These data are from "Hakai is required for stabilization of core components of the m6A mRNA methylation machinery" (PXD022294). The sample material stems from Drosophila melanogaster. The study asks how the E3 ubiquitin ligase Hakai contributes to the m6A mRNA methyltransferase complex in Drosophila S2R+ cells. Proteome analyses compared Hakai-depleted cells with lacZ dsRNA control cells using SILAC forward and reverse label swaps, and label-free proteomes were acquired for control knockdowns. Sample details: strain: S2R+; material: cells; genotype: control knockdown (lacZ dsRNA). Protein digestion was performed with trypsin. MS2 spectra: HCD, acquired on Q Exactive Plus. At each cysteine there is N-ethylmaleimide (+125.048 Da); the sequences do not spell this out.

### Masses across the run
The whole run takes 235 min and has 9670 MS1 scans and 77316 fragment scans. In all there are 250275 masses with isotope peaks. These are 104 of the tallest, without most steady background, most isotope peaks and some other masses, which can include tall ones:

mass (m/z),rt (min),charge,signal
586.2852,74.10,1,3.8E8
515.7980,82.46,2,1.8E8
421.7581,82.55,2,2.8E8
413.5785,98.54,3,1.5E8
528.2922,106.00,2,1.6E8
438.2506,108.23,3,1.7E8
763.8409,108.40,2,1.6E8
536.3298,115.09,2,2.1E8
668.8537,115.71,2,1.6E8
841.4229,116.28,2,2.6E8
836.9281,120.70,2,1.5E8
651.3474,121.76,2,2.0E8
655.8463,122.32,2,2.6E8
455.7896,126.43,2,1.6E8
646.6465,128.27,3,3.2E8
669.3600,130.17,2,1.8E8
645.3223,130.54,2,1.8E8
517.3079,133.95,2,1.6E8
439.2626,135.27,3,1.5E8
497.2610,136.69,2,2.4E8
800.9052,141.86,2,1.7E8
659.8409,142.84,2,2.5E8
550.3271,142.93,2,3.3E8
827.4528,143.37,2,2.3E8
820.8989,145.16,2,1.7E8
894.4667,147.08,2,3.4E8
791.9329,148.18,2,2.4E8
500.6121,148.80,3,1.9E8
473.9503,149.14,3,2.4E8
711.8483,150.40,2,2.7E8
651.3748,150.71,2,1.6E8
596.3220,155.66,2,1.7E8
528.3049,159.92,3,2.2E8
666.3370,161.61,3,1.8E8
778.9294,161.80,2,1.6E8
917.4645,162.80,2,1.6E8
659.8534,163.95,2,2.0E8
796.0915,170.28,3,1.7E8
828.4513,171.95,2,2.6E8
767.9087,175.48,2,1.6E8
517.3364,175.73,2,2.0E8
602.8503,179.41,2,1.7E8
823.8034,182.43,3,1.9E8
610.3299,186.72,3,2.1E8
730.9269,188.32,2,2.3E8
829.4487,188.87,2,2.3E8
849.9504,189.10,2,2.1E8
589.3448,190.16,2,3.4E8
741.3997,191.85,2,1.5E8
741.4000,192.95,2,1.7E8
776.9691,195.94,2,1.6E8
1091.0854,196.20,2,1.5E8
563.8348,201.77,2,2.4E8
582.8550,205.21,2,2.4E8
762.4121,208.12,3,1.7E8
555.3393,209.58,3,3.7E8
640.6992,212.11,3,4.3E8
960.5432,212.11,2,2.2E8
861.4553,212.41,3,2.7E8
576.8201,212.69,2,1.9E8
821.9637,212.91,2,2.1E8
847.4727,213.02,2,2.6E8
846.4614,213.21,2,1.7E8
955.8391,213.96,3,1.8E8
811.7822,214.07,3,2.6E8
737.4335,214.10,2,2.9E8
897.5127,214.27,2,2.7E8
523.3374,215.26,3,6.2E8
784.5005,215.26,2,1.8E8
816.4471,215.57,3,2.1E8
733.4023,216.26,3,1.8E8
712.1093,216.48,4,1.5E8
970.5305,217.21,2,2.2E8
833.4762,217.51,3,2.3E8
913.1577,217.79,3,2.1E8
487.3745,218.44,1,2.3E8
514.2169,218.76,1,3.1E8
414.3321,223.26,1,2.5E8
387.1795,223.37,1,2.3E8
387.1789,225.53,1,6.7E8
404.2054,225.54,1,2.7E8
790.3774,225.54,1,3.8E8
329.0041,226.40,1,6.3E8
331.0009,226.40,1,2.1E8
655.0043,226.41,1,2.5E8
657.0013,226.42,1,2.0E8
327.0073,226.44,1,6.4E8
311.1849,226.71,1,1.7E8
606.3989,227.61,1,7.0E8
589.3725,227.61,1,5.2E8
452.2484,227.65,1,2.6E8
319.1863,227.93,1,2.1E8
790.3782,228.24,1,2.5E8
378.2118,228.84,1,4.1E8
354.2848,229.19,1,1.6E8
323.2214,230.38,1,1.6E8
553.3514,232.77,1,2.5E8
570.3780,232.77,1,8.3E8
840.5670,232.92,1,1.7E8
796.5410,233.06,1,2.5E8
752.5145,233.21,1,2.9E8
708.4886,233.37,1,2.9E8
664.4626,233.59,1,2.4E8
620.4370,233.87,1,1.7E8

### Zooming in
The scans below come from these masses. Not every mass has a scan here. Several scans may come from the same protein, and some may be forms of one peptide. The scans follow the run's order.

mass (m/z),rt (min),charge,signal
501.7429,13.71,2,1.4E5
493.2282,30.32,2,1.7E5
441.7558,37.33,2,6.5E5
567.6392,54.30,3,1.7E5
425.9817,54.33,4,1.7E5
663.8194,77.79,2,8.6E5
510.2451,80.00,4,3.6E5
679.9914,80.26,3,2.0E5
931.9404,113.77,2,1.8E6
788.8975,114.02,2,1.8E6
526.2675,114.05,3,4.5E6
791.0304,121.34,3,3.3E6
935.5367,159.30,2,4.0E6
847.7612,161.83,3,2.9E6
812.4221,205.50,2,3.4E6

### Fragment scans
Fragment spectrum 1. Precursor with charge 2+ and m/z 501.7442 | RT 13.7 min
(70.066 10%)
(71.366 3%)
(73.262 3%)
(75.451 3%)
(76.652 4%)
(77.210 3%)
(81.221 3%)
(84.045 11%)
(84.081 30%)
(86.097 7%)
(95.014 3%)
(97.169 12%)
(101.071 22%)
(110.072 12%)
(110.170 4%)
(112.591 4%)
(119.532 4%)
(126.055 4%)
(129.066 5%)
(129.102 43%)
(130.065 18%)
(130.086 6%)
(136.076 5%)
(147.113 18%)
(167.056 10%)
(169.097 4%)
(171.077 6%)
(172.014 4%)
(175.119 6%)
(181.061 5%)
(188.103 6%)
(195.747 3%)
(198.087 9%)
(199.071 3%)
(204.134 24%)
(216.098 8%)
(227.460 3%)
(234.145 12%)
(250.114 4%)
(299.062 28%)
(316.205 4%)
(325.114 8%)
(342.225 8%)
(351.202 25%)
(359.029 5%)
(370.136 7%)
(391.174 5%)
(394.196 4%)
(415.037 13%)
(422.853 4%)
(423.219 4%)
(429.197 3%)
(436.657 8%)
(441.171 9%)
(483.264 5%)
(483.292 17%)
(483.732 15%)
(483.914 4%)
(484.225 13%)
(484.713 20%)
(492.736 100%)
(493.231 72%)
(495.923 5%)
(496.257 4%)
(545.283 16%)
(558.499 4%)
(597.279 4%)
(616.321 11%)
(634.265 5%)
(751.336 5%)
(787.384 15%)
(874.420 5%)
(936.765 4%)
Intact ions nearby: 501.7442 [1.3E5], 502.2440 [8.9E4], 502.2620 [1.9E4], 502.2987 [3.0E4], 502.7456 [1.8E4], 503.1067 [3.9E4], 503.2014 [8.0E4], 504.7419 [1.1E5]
First choice: QSGNAGHFGK [90%]
Source protein: YLP motif-containing protein 1 (ZAP3, Q9W2Y5)
Peak identities: 147.113 y1, 204.134 y2, 351.202 y3, 545.283 y5, 616.321 y6, 787.384 y8, 394.196 y8^2+, 874.420 y9, 216.098 b2, 129.102 y1-H2O, 130.086 y1-NH3, 429.197 y9-NH3^2+, 198.087 b2-H2O, 199.071 b2-NH3, 370.136 b4-NH3, 441.171 b5-NH3, 634.265 b7-H2O, 391.174 b8-H2O^2+, 101.071 a1, 188.103 a2, 492.736 p-H2O^2+, 493.231 p-NH3^2+, 129.066 AG internal, 84.045 imm(Q-NH3), 84.081 imm(K-NH3), 110.072 imm(H)

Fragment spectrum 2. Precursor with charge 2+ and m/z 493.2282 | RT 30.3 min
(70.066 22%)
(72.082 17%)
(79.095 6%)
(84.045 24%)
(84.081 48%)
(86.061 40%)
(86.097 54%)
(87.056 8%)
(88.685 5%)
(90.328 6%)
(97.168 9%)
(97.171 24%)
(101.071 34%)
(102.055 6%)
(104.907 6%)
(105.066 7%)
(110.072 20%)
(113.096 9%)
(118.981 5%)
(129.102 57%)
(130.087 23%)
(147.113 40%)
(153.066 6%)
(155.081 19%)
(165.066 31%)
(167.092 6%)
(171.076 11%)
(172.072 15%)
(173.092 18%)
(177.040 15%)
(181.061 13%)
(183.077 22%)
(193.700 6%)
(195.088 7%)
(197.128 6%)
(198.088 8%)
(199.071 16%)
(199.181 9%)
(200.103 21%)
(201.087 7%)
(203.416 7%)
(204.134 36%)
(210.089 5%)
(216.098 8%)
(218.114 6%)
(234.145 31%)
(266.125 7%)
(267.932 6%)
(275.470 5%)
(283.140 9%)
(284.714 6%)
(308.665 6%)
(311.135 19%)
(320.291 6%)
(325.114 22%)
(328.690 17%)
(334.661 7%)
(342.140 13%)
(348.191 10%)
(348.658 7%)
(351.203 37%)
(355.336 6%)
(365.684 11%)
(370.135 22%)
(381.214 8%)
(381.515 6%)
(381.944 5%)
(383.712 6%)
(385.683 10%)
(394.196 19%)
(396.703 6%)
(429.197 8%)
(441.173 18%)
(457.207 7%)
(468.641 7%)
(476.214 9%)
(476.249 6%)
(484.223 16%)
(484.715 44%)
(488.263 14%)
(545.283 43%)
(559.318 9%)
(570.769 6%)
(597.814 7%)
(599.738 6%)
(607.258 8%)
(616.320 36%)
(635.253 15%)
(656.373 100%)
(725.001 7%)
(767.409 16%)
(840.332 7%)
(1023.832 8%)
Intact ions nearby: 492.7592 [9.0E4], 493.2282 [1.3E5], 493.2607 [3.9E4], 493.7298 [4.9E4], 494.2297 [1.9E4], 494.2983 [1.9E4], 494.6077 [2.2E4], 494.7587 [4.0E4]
Compared with scan 1, the neutral mass is about 17.03 Da lighter. The peaks in common include scan 1's y1, y2, y3, y5, y6 and y8^2+. Shifted by that mass: scan 1's b2 to 199.071.
First choice: (-17.03)-QSGNAGHFGK [99%]
Source protein: YLP motif-containing protein 1 (ZAP3, Q9W2Y5)
Peak identities: 147.113 y1, 204.134 y2, 351.203 y3, 488.263 y4, 545.283 y5, 616.320 y6, 308.665 y6^2+, 365.684 y7^2+, 394.196 y8^2+, 199.071 b2, 370.135 b4, 441.173 b5, 635.253 b7, 129.102 y1-H2O, 130.087 y1-NH3, 385.683 y8-NH3^2+, 429.197 y9-NH3^2+, 181.061 b2-H2O, 84.045 a1, 171.076 a2, 342.140 a4, 607.258 a7, 484.223 p-H2O^2+, 484.715 p-NH3^2+, 266.125 AGH internal, 84.081 imm(K-NH3), 87.056 imm(N), 101.071 imm(Q), 110.072 imm(H)

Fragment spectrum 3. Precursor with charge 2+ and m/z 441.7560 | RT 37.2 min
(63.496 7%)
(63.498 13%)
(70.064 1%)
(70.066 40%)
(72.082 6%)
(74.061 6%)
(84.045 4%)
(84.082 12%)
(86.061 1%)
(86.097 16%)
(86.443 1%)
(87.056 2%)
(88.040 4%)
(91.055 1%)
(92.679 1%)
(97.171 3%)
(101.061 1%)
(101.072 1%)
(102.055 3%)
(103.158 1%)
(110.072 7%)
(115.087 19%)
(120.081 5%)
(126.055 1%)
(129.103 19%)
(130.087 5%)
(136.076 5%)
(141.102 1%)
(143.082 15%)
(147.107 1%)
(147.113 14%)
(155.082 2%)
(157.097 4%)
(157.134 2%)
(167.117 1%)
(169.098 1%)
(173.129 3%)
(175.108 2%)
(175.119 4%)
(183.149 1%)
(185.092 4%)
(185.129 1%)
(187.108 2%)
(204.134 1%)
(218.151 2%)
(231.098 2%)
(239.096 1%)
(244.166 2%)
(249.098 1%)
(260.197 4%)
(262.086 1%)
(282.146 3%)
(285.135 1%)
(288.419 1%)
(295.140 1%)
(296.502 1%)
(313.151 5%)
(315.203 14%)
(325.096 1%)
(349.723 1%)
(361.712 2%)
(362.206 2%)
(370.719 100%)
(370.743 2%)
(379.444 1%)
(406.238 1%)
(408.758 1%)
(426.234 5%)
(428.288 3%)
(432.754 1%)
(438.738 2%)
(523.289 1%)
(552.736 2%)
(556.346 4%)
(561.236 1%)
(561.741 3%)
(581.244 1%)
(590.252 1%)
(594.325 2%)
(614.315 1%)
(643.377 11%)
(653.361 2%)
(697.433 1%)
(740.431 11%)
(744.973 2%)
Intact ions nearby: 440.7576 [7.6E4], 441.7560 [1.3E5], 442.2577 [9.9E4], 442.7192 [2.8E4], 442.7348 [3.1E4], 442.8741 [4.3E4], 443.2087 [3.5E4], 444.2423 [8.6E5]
First choice: AAPSQIPAK [99%]
Source protein: YLP motif-containing protein 1 (ZAP3, Q9W2Y5)
Peak identities: 147.113 y1, 218.151 y2, 315.203 y3, 428.288 y4, 556.346 y5, 643.377 y6, 740.431 y7, 370.719 y7^2+, 406.238 y8^2+, 143.082 b2, 129.103 y1-H2O, 130.087 y1-NH3, 361.712 y7-H2O^2+, 362.206 y7-NH3^2+, 115.087 a2, 432.754 p-H2O^2+, 141.102 AP-CO internal, 157.097 PS-CO internal, 169.098 AP internal, 185.092 PS internal, 295.140 PSQ-H2O internal, 313.151 PSQ internal, 426.234 PSQI internal, 523.289 PSQIP internal, 594.325 PSQIPA internal, 70.066 imm(P), 84.045 imm(Q-NH3), 84.082 imm(K-NH3), 86.097 imm(L/I), 101.072 imm(Q)

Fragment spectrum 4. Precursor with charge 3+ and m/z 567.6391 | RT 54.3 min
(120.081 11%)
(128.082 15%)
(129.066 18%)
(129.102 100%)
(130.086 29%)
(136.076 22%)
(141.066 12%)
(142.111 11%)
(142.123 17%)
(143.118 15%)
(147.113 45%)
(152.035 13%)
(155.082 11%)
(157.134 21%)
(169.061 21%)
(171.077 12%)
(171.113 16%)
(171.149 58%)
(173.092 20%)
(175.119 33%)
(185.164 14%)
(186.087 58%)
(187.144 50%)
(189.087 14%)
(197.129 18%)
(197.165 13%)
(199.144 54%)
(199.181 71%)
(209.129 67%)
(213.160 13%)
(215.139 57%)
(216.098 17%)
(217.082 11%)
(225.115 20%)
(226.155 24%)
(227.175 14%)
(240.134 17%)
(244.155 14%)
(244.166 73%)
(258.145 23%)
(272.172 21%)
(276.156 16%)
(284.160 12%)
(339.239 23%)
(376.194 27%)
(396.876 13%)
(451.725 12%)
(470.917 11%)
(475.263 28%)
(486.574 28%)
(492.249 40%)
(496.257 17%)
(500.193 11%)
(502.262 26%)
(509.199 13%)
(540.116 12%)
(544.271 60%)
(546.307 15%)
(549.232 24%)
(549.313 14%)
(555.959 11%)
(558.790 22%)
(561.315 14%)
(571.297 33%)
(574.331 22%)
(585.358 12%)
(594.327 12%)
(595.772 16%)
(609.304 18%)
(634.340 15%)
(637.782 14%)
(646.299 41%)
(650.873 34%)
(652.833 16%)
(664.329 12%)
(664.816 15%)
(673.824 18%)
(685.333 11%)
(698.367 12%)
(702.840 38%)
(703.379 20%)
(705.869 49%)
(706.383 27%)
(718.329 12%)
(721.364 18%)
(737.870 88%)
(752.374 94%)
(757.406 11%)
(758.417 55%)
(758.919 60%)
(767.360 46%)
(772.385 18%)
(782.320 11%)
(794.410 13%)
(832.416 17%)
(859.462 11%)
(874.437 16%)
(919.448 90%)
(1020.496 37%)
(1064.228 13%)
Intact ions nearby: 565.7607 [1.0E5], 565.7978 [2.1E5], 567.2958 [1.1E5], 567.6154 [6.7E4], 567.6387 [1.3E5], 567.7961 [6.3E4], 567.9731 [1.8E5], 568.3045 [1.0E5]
First choice: LIKEKELEM(+15.99)GGANPR [90%]
Source protein: YLP motif-containing protein 1 (ZAP3, Q9W2Y5)
Peak identities: 175.119 y1, 272.172 y2, 571.297 y6, 718.329 y7, 609.304 y11^2+, 673.824 y12^2+, 737.870 y13^2+, 492.249 y13^3+, 794.410 y14^2+, 227.175 b2, 594.327 b10^2+, 664.816 y12-H2O^2+, 705.869 y13-CH4SO^2+, 199.181 a2, 546.307 p-CH4SO^3+

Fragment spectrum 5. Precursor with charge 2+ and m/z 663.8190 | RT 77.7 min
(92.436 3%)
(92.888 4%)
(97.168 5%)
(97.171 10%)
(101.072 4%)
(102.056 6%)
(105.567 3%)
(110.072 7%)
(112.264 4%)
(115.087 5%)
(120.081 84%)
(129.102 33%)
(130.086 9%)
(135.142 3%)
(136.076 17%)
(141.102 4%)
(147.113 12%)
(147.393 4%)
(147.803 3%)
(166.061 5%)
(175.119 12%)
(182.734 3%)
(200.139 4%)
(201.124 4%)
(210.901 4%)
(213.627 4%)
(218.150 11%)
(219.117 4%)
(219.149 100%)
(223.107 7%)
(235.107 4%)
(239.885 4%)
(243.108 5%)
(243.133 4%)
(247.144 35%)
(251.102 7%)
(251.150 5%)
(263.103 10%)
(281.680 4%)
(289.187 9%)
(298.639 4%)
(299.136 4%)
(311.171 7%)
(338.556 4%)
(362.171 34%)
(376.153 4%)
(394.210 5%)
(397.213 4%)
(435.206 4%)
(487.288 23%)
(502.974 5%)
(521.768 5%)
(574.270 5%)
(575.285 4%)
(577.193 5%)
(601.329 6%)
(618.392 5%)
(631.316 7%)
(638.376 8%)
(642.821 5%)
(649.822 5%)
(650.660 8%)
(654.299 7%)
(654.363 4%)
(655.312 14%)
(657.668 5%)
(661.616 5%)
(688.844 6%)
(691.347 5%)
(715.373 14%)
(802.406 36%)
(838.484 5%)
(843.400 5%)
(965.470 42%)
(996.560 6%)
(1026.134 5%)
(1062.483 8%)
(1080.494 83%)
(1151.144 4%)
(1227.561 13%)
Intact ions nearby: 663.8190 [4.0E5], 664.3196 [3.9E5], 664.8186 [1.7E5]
First choice: VFDYSNNPTAAK [99%]
Source protein: YLP motif-containing protein 1 (ZAP3, Q9W2Y5)
Peak identities: 147.113 y1, 218.150 y2, 289.187 y3, 487.288 y5, 601.329 y6, 715.373 y7, 802.406 y8, 965.470 y9, 1080.494 y10, 1227.561 y11, 247.144 b2, 362.171 b3, 129.102 y1-H2O, 130.086 y1-NH3, 200.139 y2-H2O, 201.124 y2-NH3, 1062.483 y10-H2O, 219.149 a2, 655.312 p-NH3^2+, 223.107 YS-CO internal, 235.107 FD-CO internal, 251.102 YS internal, 263.103 FD internal, 120.081 imm(F), 136.076 imm(Y)

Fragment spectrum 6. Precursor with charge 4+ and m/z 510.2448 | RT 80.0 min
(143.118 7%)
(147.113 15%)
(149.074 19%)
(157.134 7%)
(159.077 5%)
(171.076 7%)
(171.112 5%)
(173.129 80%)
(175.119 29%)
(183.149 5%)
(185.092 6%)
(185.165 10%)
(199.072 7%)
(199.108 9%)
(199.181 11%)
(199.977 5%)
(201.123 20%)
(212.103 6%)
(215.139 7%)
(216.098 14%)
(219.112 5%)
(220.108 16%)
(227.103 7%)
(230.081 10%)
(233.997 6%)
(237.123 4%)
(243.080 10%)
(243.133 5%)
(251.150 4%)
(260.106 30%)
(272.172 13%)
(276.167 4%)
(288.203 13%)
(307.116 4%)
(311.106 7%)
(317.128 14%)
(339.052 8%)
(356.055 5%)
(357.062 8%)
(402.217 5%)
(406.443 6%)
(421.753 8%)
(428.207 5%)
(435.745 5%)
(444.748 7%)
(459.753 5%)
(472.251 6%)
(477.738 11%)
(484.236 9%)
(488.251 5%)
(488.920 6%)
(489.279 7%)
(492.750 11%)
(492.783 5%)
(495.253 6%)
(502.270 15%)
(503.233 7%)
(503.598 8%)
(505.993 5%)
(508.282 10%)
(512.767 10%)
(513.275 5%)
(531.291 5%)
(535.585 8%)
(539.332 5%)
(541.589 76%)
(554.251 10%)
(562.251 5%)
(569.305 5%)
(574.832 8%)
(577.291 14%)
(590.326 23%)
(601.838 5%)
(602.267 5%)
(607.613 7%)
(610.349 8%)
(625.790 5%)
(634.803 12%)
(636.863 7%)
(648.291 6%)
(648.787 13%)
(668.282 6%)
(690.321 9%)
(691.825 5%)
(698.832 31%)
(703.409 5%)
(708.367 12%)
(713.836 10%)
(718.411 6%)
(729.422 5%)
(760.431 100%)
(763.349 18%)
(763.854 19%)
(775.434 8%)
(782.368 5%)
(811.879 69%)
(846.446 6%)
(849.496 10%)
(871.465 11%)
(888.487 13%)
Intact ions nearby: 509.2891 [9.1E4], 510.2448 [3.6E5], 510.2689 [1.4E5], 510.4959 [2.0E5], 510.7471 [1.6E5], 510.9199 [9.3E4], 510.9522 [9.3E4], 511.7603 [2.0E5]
First choice: SITNPEQDEERAHNELR [99%]
Source protein: YLP motif-containing protein 1 (ZAP3, Q9W2Y5)
Peak identities: 175.119 y1, 288.203 y2, 531.291 y4, 512.767 y8^2+, 577.291 y9^2+, 634.803 y10^2+, 698.832 y11^2+, 763.349 y12^2+, 811.879 y13^2+, 541.589 y13^3+, 201.123 b2, 503.233 b13^3+, 513.275 y4-H2O, 690.321 y11-NH3^2+, 495.253 b5-H2O, 173.129 a2, 505.993 p-NH3^4+, 763.854 y12^2+ isotope

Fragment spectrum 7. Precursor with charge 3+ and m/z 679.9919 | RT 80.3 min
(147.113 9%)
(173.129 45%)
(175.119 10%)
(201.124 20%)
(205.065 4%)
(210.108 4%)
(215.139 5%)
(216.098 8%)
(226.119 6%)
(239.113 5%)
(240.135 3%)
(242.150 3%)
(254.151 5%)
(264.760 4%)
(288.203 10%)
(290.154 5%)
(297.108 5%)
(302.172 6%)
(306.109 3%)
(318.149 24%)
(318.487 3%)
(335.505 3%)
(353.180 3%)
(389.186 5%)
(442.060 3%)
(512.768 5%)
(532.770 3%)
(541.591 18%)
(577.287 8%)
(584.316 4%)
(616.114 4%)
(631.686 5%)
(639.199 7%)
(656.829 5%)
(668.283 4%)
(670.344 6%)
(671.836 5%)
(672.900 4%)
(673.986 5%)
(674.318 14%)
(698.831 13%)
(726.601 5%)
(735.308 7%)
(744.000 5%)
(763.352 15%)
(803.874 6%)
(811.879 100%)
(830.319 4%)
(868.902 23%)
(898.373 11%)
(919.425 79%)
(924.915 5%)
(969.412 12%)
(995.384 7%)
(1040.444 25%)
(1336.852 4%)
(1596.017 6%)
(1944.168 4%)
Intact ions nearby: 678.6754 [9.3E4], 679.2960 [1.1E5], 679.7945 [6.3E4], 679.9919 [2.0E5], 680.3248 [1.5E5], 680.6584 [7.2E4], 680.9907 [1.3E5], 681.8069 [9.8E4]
The same neutral mass as scan 6, in a different charge state and at about the same time. Shared peaks include that scan's b2, y1, y2, y8^2+, y9^2+, y11^2+, y12^2+ and y13^2+.
First choice: SITNPEQDEERAHNELR [99%]
Source protein: YLP motif-containing protein 1 (ZAP3, Q9W2Y5)
Peak identities: 175.119 y1, 288.203 y2, 512.768 y8^2+, 577.287 y9^2+, 698.831 y11^2+, 763.352 y12^2+, 811.879 y13^2+, 868.902 y14^2+, 919.425 y15^2+, 201.124 b2, 302.172 b3, 173.129 a2, 673.986 p-H2O^3+, 674.318 p-NH3^3+, 215.139 IT internal, 216.098 TN internal

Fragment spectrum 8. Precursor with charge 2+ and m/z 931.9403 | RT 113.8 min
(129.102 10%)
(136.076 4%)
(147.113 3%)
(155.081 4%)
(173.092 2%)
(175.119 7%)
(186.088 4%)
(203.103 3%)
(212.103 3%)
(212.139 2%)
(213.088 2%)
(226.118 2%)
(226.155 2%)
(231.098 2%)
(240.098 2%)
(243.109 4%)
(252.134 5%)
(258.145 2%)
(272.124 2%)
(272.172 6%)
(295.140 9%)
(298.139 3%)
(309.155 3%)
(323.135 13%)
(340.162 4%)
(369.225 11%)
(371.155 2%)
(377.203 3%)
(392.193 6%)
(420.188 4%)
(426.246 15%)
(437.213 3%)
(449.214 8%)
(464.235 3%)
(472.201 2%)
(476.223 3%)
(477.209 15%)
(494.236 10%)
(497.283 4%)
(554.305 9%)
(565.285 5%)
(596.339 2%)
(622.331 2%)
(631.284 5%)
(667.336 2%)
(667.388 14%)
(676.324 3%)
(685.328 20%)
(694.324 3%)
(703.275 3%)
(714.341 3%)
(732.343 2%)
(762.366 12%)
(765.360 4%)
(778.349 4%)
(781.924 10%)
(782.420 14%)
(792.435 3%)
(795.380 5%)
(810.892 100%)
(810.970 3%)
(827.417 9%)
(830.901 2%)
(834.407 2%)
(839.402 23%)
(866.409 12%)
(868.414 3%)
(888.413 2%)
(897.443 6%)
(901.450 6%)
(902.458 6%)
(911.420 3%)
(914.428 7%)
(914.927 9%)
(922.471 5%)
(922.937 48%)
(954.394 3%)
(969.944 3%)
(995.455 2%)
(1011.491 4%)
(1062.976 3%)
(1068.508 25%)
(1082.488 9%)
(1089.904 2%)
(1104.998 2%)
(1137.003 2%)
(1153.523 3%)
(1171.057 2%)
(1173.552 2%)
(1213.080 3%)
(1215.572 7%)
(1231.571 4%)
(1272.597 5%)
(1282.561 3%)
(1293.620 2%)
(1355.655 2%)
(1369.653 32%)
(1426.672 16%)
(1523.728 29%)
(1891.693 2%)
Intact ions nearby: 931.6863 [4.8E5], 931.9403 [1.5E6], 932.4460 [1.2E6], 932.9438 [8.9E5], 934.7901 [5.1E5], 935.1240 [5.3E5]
First choice: QGGPPGPGFGNDDLGAGPPR [99%]
Source protein: YLP motif-containing protein 1 (ZAP3, Q9W2Y5)
Peak identities: 175.119 y1, 272.172 y2, 369.225 y3, 426.246 y4, 497.283 y5, 554.305 y6, 667.388 y7, 782.420 y8, 897.443 y9, 1011.491 y10, 1068.508 y11, 1215.572 y12, 1272.597 y13, 1369.653 y14, 685.328 y14^2+, 1426.672 y15, 1523.728 y16, 762.366 y16^2+, 810.892 y17^2+, 839.402 y18^2+, 186.088 b2, 243.109 b3, 340.162 b4, 437.213 b5, 494.236 b6, 795.380 b9, 676.324 y14-H2O^2+, 323.135 b4-NH3, 420.188 b5-NH3, 476.223 b6-H2O, 477.209 b6-NH3, 631.284 b8-NH3, 778.349 b9-NH3, 922.937 p-H2O^2+, 155.081 GP internal, 212.103 GGP internal, 226.118 AGP internal, 252.134 GPP internal, 309.155 GGPP internal

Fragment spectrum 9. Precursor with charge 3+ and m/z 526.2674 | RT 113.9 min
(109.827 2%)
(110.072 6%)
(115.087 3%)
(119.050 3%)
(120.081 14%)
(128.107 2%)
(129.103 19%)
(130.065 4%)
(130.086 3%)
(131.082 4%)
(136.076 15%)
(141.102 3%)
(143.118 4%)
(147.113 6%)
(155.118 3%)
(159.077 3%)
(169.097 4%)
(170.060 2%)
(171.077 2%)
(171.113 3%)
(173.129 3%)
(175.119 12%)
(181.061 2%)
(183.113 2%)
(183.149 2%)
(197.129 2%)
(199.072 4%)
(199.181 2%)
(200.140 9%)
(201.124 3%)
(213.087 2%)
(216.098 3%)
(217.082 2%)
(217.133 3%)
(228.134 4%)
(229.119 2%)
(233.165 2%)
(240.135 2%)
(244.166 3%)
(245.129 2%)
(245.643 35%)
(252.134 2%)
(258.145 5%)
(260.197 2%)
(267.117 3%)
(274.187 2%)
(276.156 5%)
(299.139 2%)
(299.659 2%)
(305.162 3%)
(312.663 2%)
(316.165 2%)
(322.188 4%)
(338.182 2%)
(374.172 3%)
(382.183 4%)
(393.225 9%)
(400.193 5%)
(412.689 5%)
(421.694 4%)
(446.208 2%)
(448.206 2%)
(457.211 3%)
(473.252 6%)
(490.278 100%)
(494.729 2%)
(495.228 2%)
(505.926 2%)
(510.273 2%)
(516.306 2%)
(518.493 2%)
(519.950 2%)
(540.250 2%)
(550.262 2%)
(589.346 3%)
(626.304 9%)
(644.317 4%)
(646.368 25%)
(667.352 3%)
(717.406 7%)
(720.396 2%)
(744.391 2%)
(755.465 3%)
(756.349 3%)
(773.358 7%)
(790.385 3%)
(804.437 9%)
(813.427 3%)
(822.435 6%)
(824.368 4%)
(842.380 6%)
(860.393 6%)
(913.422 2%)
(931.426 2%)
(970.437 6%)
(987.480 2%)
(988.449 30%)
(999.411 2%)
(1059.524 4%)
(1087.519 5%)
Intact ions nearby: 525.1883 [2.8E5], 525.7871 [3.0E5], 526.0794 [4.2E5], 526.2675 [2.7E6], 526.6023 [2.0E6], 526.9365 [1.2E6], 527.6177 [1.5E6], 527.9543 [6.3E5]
First choice: ENRPFESAGVPAFR [99%]
Source protein: YLP motif-containing protein 1 (ZAP3, Q9W2Y5)
Peak identities: 175.119 y1, 322.188 y2, 393.225 y3, 490.278 y4, 245.643 y4^2+, 589.346 y5, 646.368 y6, 717.406 y7, 804.437 y8, 667.352 y12^2+, 400.193 b3, 644.317 b5, 773.358 b6, 860.393 b7, 931.426 b8, 988.449 b9, 494.729 b9^2+, 1087.519 b10, 305.162 y2-NH3, 473.252 y4-NH3, 382.183 b3-H2O, 626.304 b5-H2O, 842.380 b7-H2O, 421.694 b7-H2O^2+, 913.422 b8-H2O, 457.211 b8-H2O^2+, 970.437 b9-H2O, 216.098 a2, 1059.524 a10, 131.082 SA-CO internal, 141.102 PA-CO internal, 159.077 SA internal, 169.097 PA internal, 197.129 VP internal, 199.072 ES-H2O internal, 217.082 ES internal, 217.133 PF-CO internal, 228.134 AGV internal, 245.129 PF internal, 316.165 PAF internal, 374.172 PFE internal, 120.081 imm(F), 495.228 b9^2+ isotope

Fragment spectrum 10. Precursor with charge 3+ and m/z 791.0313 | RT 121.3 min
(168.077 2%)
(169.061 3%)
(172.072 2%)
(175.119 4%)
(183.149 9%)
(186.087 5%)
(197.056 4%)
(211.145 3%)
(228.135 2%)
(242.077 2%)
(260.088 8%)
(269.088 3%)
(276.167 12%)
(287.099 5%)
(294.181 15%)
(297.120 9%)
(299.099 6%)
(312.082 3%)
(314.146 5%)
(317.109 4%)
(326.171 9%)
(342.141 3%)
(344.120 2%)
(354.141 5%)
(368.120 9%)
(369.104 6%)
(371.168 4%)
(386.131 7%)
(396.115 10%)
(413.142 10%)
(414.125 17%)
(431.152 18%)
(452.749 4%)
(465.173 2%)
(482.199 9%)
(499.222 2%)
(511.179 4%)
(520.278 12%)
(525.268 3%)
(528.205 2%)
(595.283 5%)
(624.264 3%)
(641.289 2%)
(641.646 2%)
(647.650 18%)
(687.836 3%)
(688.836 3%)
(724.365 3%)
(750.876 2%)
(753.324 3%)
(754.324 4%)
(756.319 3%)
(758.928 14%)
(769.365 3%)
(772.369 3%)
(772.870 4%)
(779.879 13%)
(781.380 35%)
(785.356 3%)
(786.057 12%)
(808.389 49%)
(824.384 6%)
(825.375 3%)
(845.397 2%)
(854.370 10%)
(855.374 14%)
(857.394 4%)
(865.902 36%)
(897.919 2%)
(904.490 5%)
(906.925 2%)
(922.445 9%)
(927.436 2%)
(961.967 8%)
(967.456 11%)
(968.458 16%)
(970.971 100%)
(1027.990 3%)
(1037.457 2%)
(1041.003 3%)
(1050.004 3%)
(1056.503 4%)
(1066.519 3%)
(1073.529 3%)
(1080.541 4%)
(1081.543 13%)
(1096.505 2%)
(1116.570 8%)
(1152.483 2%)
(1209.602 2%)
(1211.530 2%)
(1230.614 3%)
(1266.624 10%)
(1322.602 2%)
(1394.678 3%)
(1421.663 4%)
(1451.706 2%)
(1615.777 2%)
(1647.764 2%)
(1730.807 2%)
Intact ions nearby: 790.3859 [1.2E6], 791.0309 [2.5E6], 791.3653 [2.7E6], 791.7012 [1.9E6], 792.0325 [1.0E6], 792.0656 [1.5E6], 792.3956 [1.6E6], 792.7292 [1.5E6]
First choice: SGDGNPIDGPSGSNPDDRIPEFK [99%]
Source protein: YLP motif-containing protein 1 (ZAP3, Q9W2Y5)
Peak identities: 294.181 y2, 520.278 y4, 904.490 y7, 452.749 y7^2+, 1116.570 y9, 1230.614 y10, 687.836 y12^2+, 779.879 y14^2+, 1615.777 y15, 808.389 y15^2+, 1730.807 y16, 865.902 y16^2+, 922.445 y17^2+, 970.971 y18^2+, 1027.990 y19^2+, 1056.503 y20^2+, 260.088 b3, 317.109 b4, 431.152 b5, 528.205 b6, 641.289 b7, 756.319 b8, 857.394 y16-NH3^2+, 961.967 y18-H2O^2+, 242.077 b3-H2O, 299.099 b4-H2O, 413.142 b5-H2O, 414.125 b5-NH3, 511.179 b6-NH3, 624.264 b7-NH3, 785.356 p-NH3^3+, 172.072 GN internal, 183.149 PI-CO internal, 211.145 PI internal, 287.099 DGN internal, 326.171 PID internal, 344.120 GDGN internal
Another precursor seems to contribute: QGQGQIITCSGSFK (2+, m/z 789.88): 186.087 b2, 314.146 b3, 371.168 b4, 525.268 y5, 753.324 y6, 854.370 y7, 967.456 y8, 1080.541 y9

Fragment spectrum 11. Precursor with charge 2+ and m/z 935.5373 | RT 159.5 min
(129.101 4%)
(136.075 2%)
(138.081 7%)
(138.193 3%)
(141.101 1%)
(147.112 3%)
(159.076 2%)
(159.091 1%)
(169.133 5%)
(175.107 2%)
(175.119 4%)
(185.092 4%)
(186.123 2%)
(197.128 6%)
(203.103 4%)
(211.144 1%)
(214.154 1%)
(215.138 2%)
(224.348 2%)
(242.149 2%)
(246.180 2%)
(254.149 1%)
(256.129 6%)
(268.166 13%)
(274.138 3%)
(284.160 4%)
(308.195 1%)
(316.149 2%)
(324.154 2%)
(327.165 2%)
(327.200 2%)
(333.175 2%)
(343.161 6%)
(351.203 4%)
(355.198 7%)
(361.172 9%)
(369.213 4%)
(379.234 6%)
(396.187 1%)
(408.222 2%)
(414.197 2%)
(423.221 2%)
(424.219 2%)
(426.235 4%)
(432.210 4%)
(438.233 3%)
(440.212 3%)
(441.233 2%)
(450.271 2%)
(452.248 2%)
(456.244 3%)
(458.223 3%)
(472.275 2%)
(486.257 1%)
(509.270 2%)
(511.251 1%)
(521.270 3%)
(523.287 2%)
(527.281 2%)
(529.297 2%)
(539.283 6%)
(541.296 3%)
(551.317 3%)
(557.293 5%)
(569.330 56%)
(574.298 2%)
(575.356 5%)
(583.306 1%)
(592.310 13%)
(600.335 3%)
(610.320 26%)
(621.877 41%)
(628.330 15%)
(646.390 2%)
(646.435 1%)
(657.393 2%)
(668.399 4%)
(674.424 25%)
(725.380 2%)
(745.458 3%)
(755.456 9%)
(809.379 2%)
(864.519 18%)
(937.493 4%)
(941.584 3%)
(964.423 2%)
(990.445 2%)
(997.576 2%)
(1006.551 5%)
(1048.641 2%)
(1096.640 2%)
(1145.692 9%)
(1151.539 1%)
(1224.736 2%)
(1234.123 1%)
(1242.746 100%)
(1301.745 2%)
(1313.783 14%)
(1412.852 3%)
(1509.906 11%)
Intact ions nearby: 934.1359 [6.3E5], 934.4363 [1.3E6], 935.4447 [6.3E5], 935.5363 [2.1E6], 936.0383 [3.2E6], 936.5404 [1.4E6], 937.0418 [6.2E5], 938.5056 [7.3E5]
First choice: TTASPVAPPIAPVVPPEVK [99%]
Source protein: YLP motif-containing protein 1 (ZAP3, Q9W2Y5)
Peak identities: 147.112 y1, 246.180 y2, 472.275 y4, 569.330 y5, 668.399 y6, 864.519 y8, 1048.641 y10, 1145.692 y11, 1242.746 y12, 621.877 y12^2+, 1313.783 y13, 657.393 y13^2+, 1412.852 y14, 1509.906 y15, 755.456 y15^2+, 203.103 b2, 274.138 b3, 361.172 b4, 458.223 b5, 557.293 b6, 628.330 b7, 725.380 b8, 1006.551 b11, 1301.745 b14, 129.101 y1-H2O, 551.317 y5-H2O, 1224.736 y12-H2O, 185.092 b2-H2O, 256.129 b3-H2O, 343.161 b4-H2O, 440.212 b5-H2O, 539.283 b6-H2O, 610.320 b7-H2O, 175.107 a2, 333.175 a4, 529.297 a6, 600.335 a7, 159.076 AS internal, 169.133 PV-CO internal, 197.128 PV internal, 211.144 PI internal, 268.166 PVA internal, 284.160 SPV internal, 308.195 PPI internal, 324.154 PPE internal, 355.198 ASPV internal, 379.234 APPI internal, 423.221 VPPE internal, 575.356 PVAPPI internal

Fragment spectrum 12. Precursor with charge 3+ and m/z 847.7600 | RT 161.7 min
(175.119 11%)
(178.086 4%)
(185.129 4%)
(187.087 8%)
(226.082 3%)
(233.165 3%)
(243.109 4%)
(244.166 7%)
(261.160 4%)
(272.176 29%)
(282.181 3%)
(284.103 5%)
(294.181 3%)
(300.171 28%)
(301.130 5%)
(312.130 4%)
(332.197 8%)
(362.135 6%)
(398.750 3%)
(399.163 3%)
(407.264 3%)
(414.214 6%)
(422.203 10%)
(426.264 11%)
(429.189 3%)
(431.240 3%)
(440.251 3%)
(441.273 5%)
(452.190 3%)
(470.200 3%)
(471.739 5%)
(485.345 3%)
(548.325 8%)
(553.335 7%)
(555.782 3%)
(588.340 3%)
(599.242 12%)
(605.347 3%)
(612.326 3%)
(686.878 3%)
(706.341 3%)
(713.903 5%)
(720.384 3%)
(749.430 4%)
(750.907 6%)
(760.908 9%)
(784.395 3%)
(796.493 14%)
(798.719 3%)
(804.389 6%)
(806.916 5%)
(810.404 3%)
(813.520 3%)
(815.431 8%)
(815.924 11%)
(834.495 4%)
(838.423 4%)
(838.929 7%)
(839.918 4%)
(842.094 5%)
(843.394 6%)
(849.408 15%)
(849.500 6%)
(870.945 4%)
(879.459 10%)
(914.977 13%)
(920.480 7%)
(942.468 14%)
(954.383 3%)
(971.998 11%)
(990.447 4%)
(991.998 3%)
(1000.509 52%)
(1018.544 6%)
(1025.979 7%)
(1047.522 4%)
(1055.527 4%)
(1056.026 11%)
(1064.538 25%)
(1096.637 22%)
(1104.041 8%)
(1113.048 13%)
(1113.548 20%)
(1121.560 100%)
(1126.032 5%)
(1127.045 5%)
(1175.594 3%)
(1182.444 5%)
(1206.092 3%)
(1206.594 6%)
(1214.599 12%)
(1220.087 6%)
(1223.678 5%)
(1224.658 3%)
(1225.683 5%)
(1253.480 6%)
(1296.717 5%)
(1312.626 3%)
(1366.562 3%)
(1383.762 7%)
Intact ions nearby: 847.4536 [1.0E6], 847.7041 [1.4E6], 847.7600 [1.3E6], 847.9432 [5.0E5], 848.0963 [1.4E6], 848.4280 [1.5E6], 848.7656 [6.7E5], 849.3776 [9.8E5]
First choice: IWNQGNAQEQYNPFPVNPLRR [99%]
Source protein: YLP motif-containing protein 1 (ZAP3, Q9W2Y5)
Peak identities: 175.119 y1, 426.264 y7^2+, 548.325 y9^2+, 605.347 y10^2+, 686.878 y11^2+, 750.907 y12^2+, 815.431 y13^2+, 879.459 y14^2+, 914.977 y15^2+, 971.998 y16^2+, 1000.509 y17^2+, 1064.538 y18^2+, 1121.560 y19^2+, 1214.599 y20^2+, 300.171 b2, 414.214 b3, 834.495 y7-NH3, 806.916 y13-NH3^2+, 870.945 y14-NH3^2+, 991.998 y17-NH3^2+, 1055.527 y18-H2O^2+, 1056.026 y18-NH3^2+, 1113.048 y19-NH3^2+, 1206.092 y20-NH3^2+, 272.176 a2, 842.094 p-NH3^3+, 243.109 NQ internal, 301.130 WN internal, 429.189 WNQ internal, 1113.548 y19-NH3^2+ isotope, 1206.594 y20-NH3^2+ isotope

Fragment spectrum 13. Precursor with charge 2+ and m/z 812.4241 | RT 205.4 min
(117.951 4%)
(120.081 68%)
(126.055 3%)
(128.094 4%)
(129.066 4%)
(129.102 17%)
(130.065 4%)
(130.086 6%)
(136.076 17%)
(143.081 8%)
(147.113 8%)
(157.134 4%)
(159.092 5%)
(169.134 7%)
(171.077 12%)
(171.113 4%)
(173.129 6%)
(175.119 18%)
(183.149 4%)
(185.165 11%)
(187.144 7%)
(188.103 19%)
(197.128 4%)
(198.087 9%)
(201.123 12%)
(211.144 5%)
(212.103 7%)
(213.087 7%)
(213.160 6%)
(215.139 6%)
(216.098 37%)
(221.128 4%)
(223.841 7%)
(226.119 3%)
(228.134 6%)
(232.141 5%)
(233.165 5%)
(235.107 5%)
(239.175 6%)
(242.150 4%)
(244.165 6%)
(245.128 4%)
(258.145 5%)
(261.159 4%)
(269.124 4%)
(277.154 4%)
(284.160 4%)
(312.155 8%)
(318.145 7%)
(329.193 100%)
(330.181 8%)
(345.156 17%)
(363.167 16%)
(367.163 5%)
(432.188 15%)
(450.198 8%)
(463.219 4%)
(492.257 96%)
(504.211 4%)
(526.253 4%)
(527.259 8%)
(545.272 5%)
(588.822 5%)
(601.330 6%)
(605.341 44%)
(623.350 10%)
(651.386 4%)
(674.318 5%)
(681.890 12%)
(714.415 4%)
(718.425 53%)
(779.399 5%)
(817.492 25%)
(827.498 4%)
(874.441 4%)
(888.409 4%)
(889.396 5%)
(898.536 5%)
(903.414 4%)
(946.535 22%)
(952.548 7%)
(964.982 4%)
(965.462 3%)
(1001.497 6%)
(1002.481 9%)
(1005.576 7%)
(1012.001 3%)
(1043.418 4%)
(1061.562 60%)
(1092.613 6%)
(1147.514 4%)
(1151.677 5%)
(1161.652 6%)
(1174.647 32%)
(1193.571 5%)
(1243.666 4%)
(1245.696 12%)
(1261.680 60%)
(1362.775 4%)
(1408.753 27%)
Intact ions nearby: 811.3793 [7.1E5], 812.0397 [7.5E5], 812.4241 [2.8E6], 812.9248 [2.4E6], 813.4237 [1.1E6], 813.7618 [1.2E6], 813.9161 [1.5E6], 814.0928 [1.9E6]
First choice: NTFSLDEVLLYPGR [99%]
Source protein: YLP motif-containing protein 1 (ZAP3, Q9W2Y5)
Peak identities: 175.119 y1, 232.141 y2, 329.193 y3, 492.257 y4, 605.341 y5, 718.425 y6, 817.492 y7, 946.535 y8, 1061.562 y9, 1174.647 y10, 1261.680 y11, 1408.753 y12, 216.098 b2, 363.167 b3, 450.198 b4, 1243.666 y11-H2O, 198.087 b2-H2O, 345.156 b3-H2O, 432.188 b4-H2O, 545.272 b5-H2O, 888.409 b8-H2O, 889.396 b8-NH3, 1001.497 b9-H2O, 1002.481 b9-NH3, 188.103 a2, 173.129 SL-CO internal, 185.165 VL-CO internal, 201.123 SL internal, 213.160 VL internal, 235.107 FS internal, 277.154 LY internal, 318.145 YPG internal, 463.219 FSLD internal, 120.081 imm(F), 136.076 imm(Y)

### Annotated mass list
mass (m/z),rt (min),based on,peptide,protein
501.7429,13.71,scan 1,QSGNAGHFGK,ZAP3
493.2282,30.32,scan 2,(-17.03)-QSGNAGHFGK,ZAP3
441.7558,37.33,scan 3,AAPSQIPAK,ZAP3
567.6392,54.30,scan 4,LIKEKELEM(+15.99)GGANPR,ZAP3
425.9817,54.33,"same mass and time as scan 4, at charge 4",LIKEKELEM(+15.99)GGANPR,ZAP3
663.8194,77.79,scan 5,VFDYSNNPTAAK,ZAP3
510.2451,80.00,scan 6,SITNPEQDEERAHNELR,ZAP3
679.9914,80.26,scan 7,SITNPEQDEERAHNELR,ZAP3
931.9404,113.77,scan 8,QGGPPGPGFGNDDLGAGPPR,ZAP3
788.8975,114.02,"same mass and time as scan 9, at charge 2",ENRPFESAGVPAFR,ZAP3
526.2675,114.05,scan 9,ENRPFESAGVPAFR,ZAP3
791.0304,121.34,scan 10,SGDGNPIDGPSGSNPDDRIPEFK,ZAP3
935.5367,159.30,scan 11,TTASPVAPPIAPVVPPEVK,ZAP3
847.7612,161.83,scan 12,IWNQGNAQEQYNPFPVNPLRR,ZAP3
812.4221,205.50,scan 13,NTFSLDEVLLYPGR,ZAP3

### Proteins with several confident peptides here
- Scans 1, 2, 3, 4, 5, 6, 7, 8, 9, 10, 11, 12 and 13: 11 peptides of YLP motif-containing protein 1 (ZAP3, Q9W2Y5). These scans cover residues 709-732, 786-804, 836-844, 1201-1220, 1275-1286, 1294-1316, 1405-1421, 1468-1488, 1537-1550 and 1575-1589 of its 1884 residues.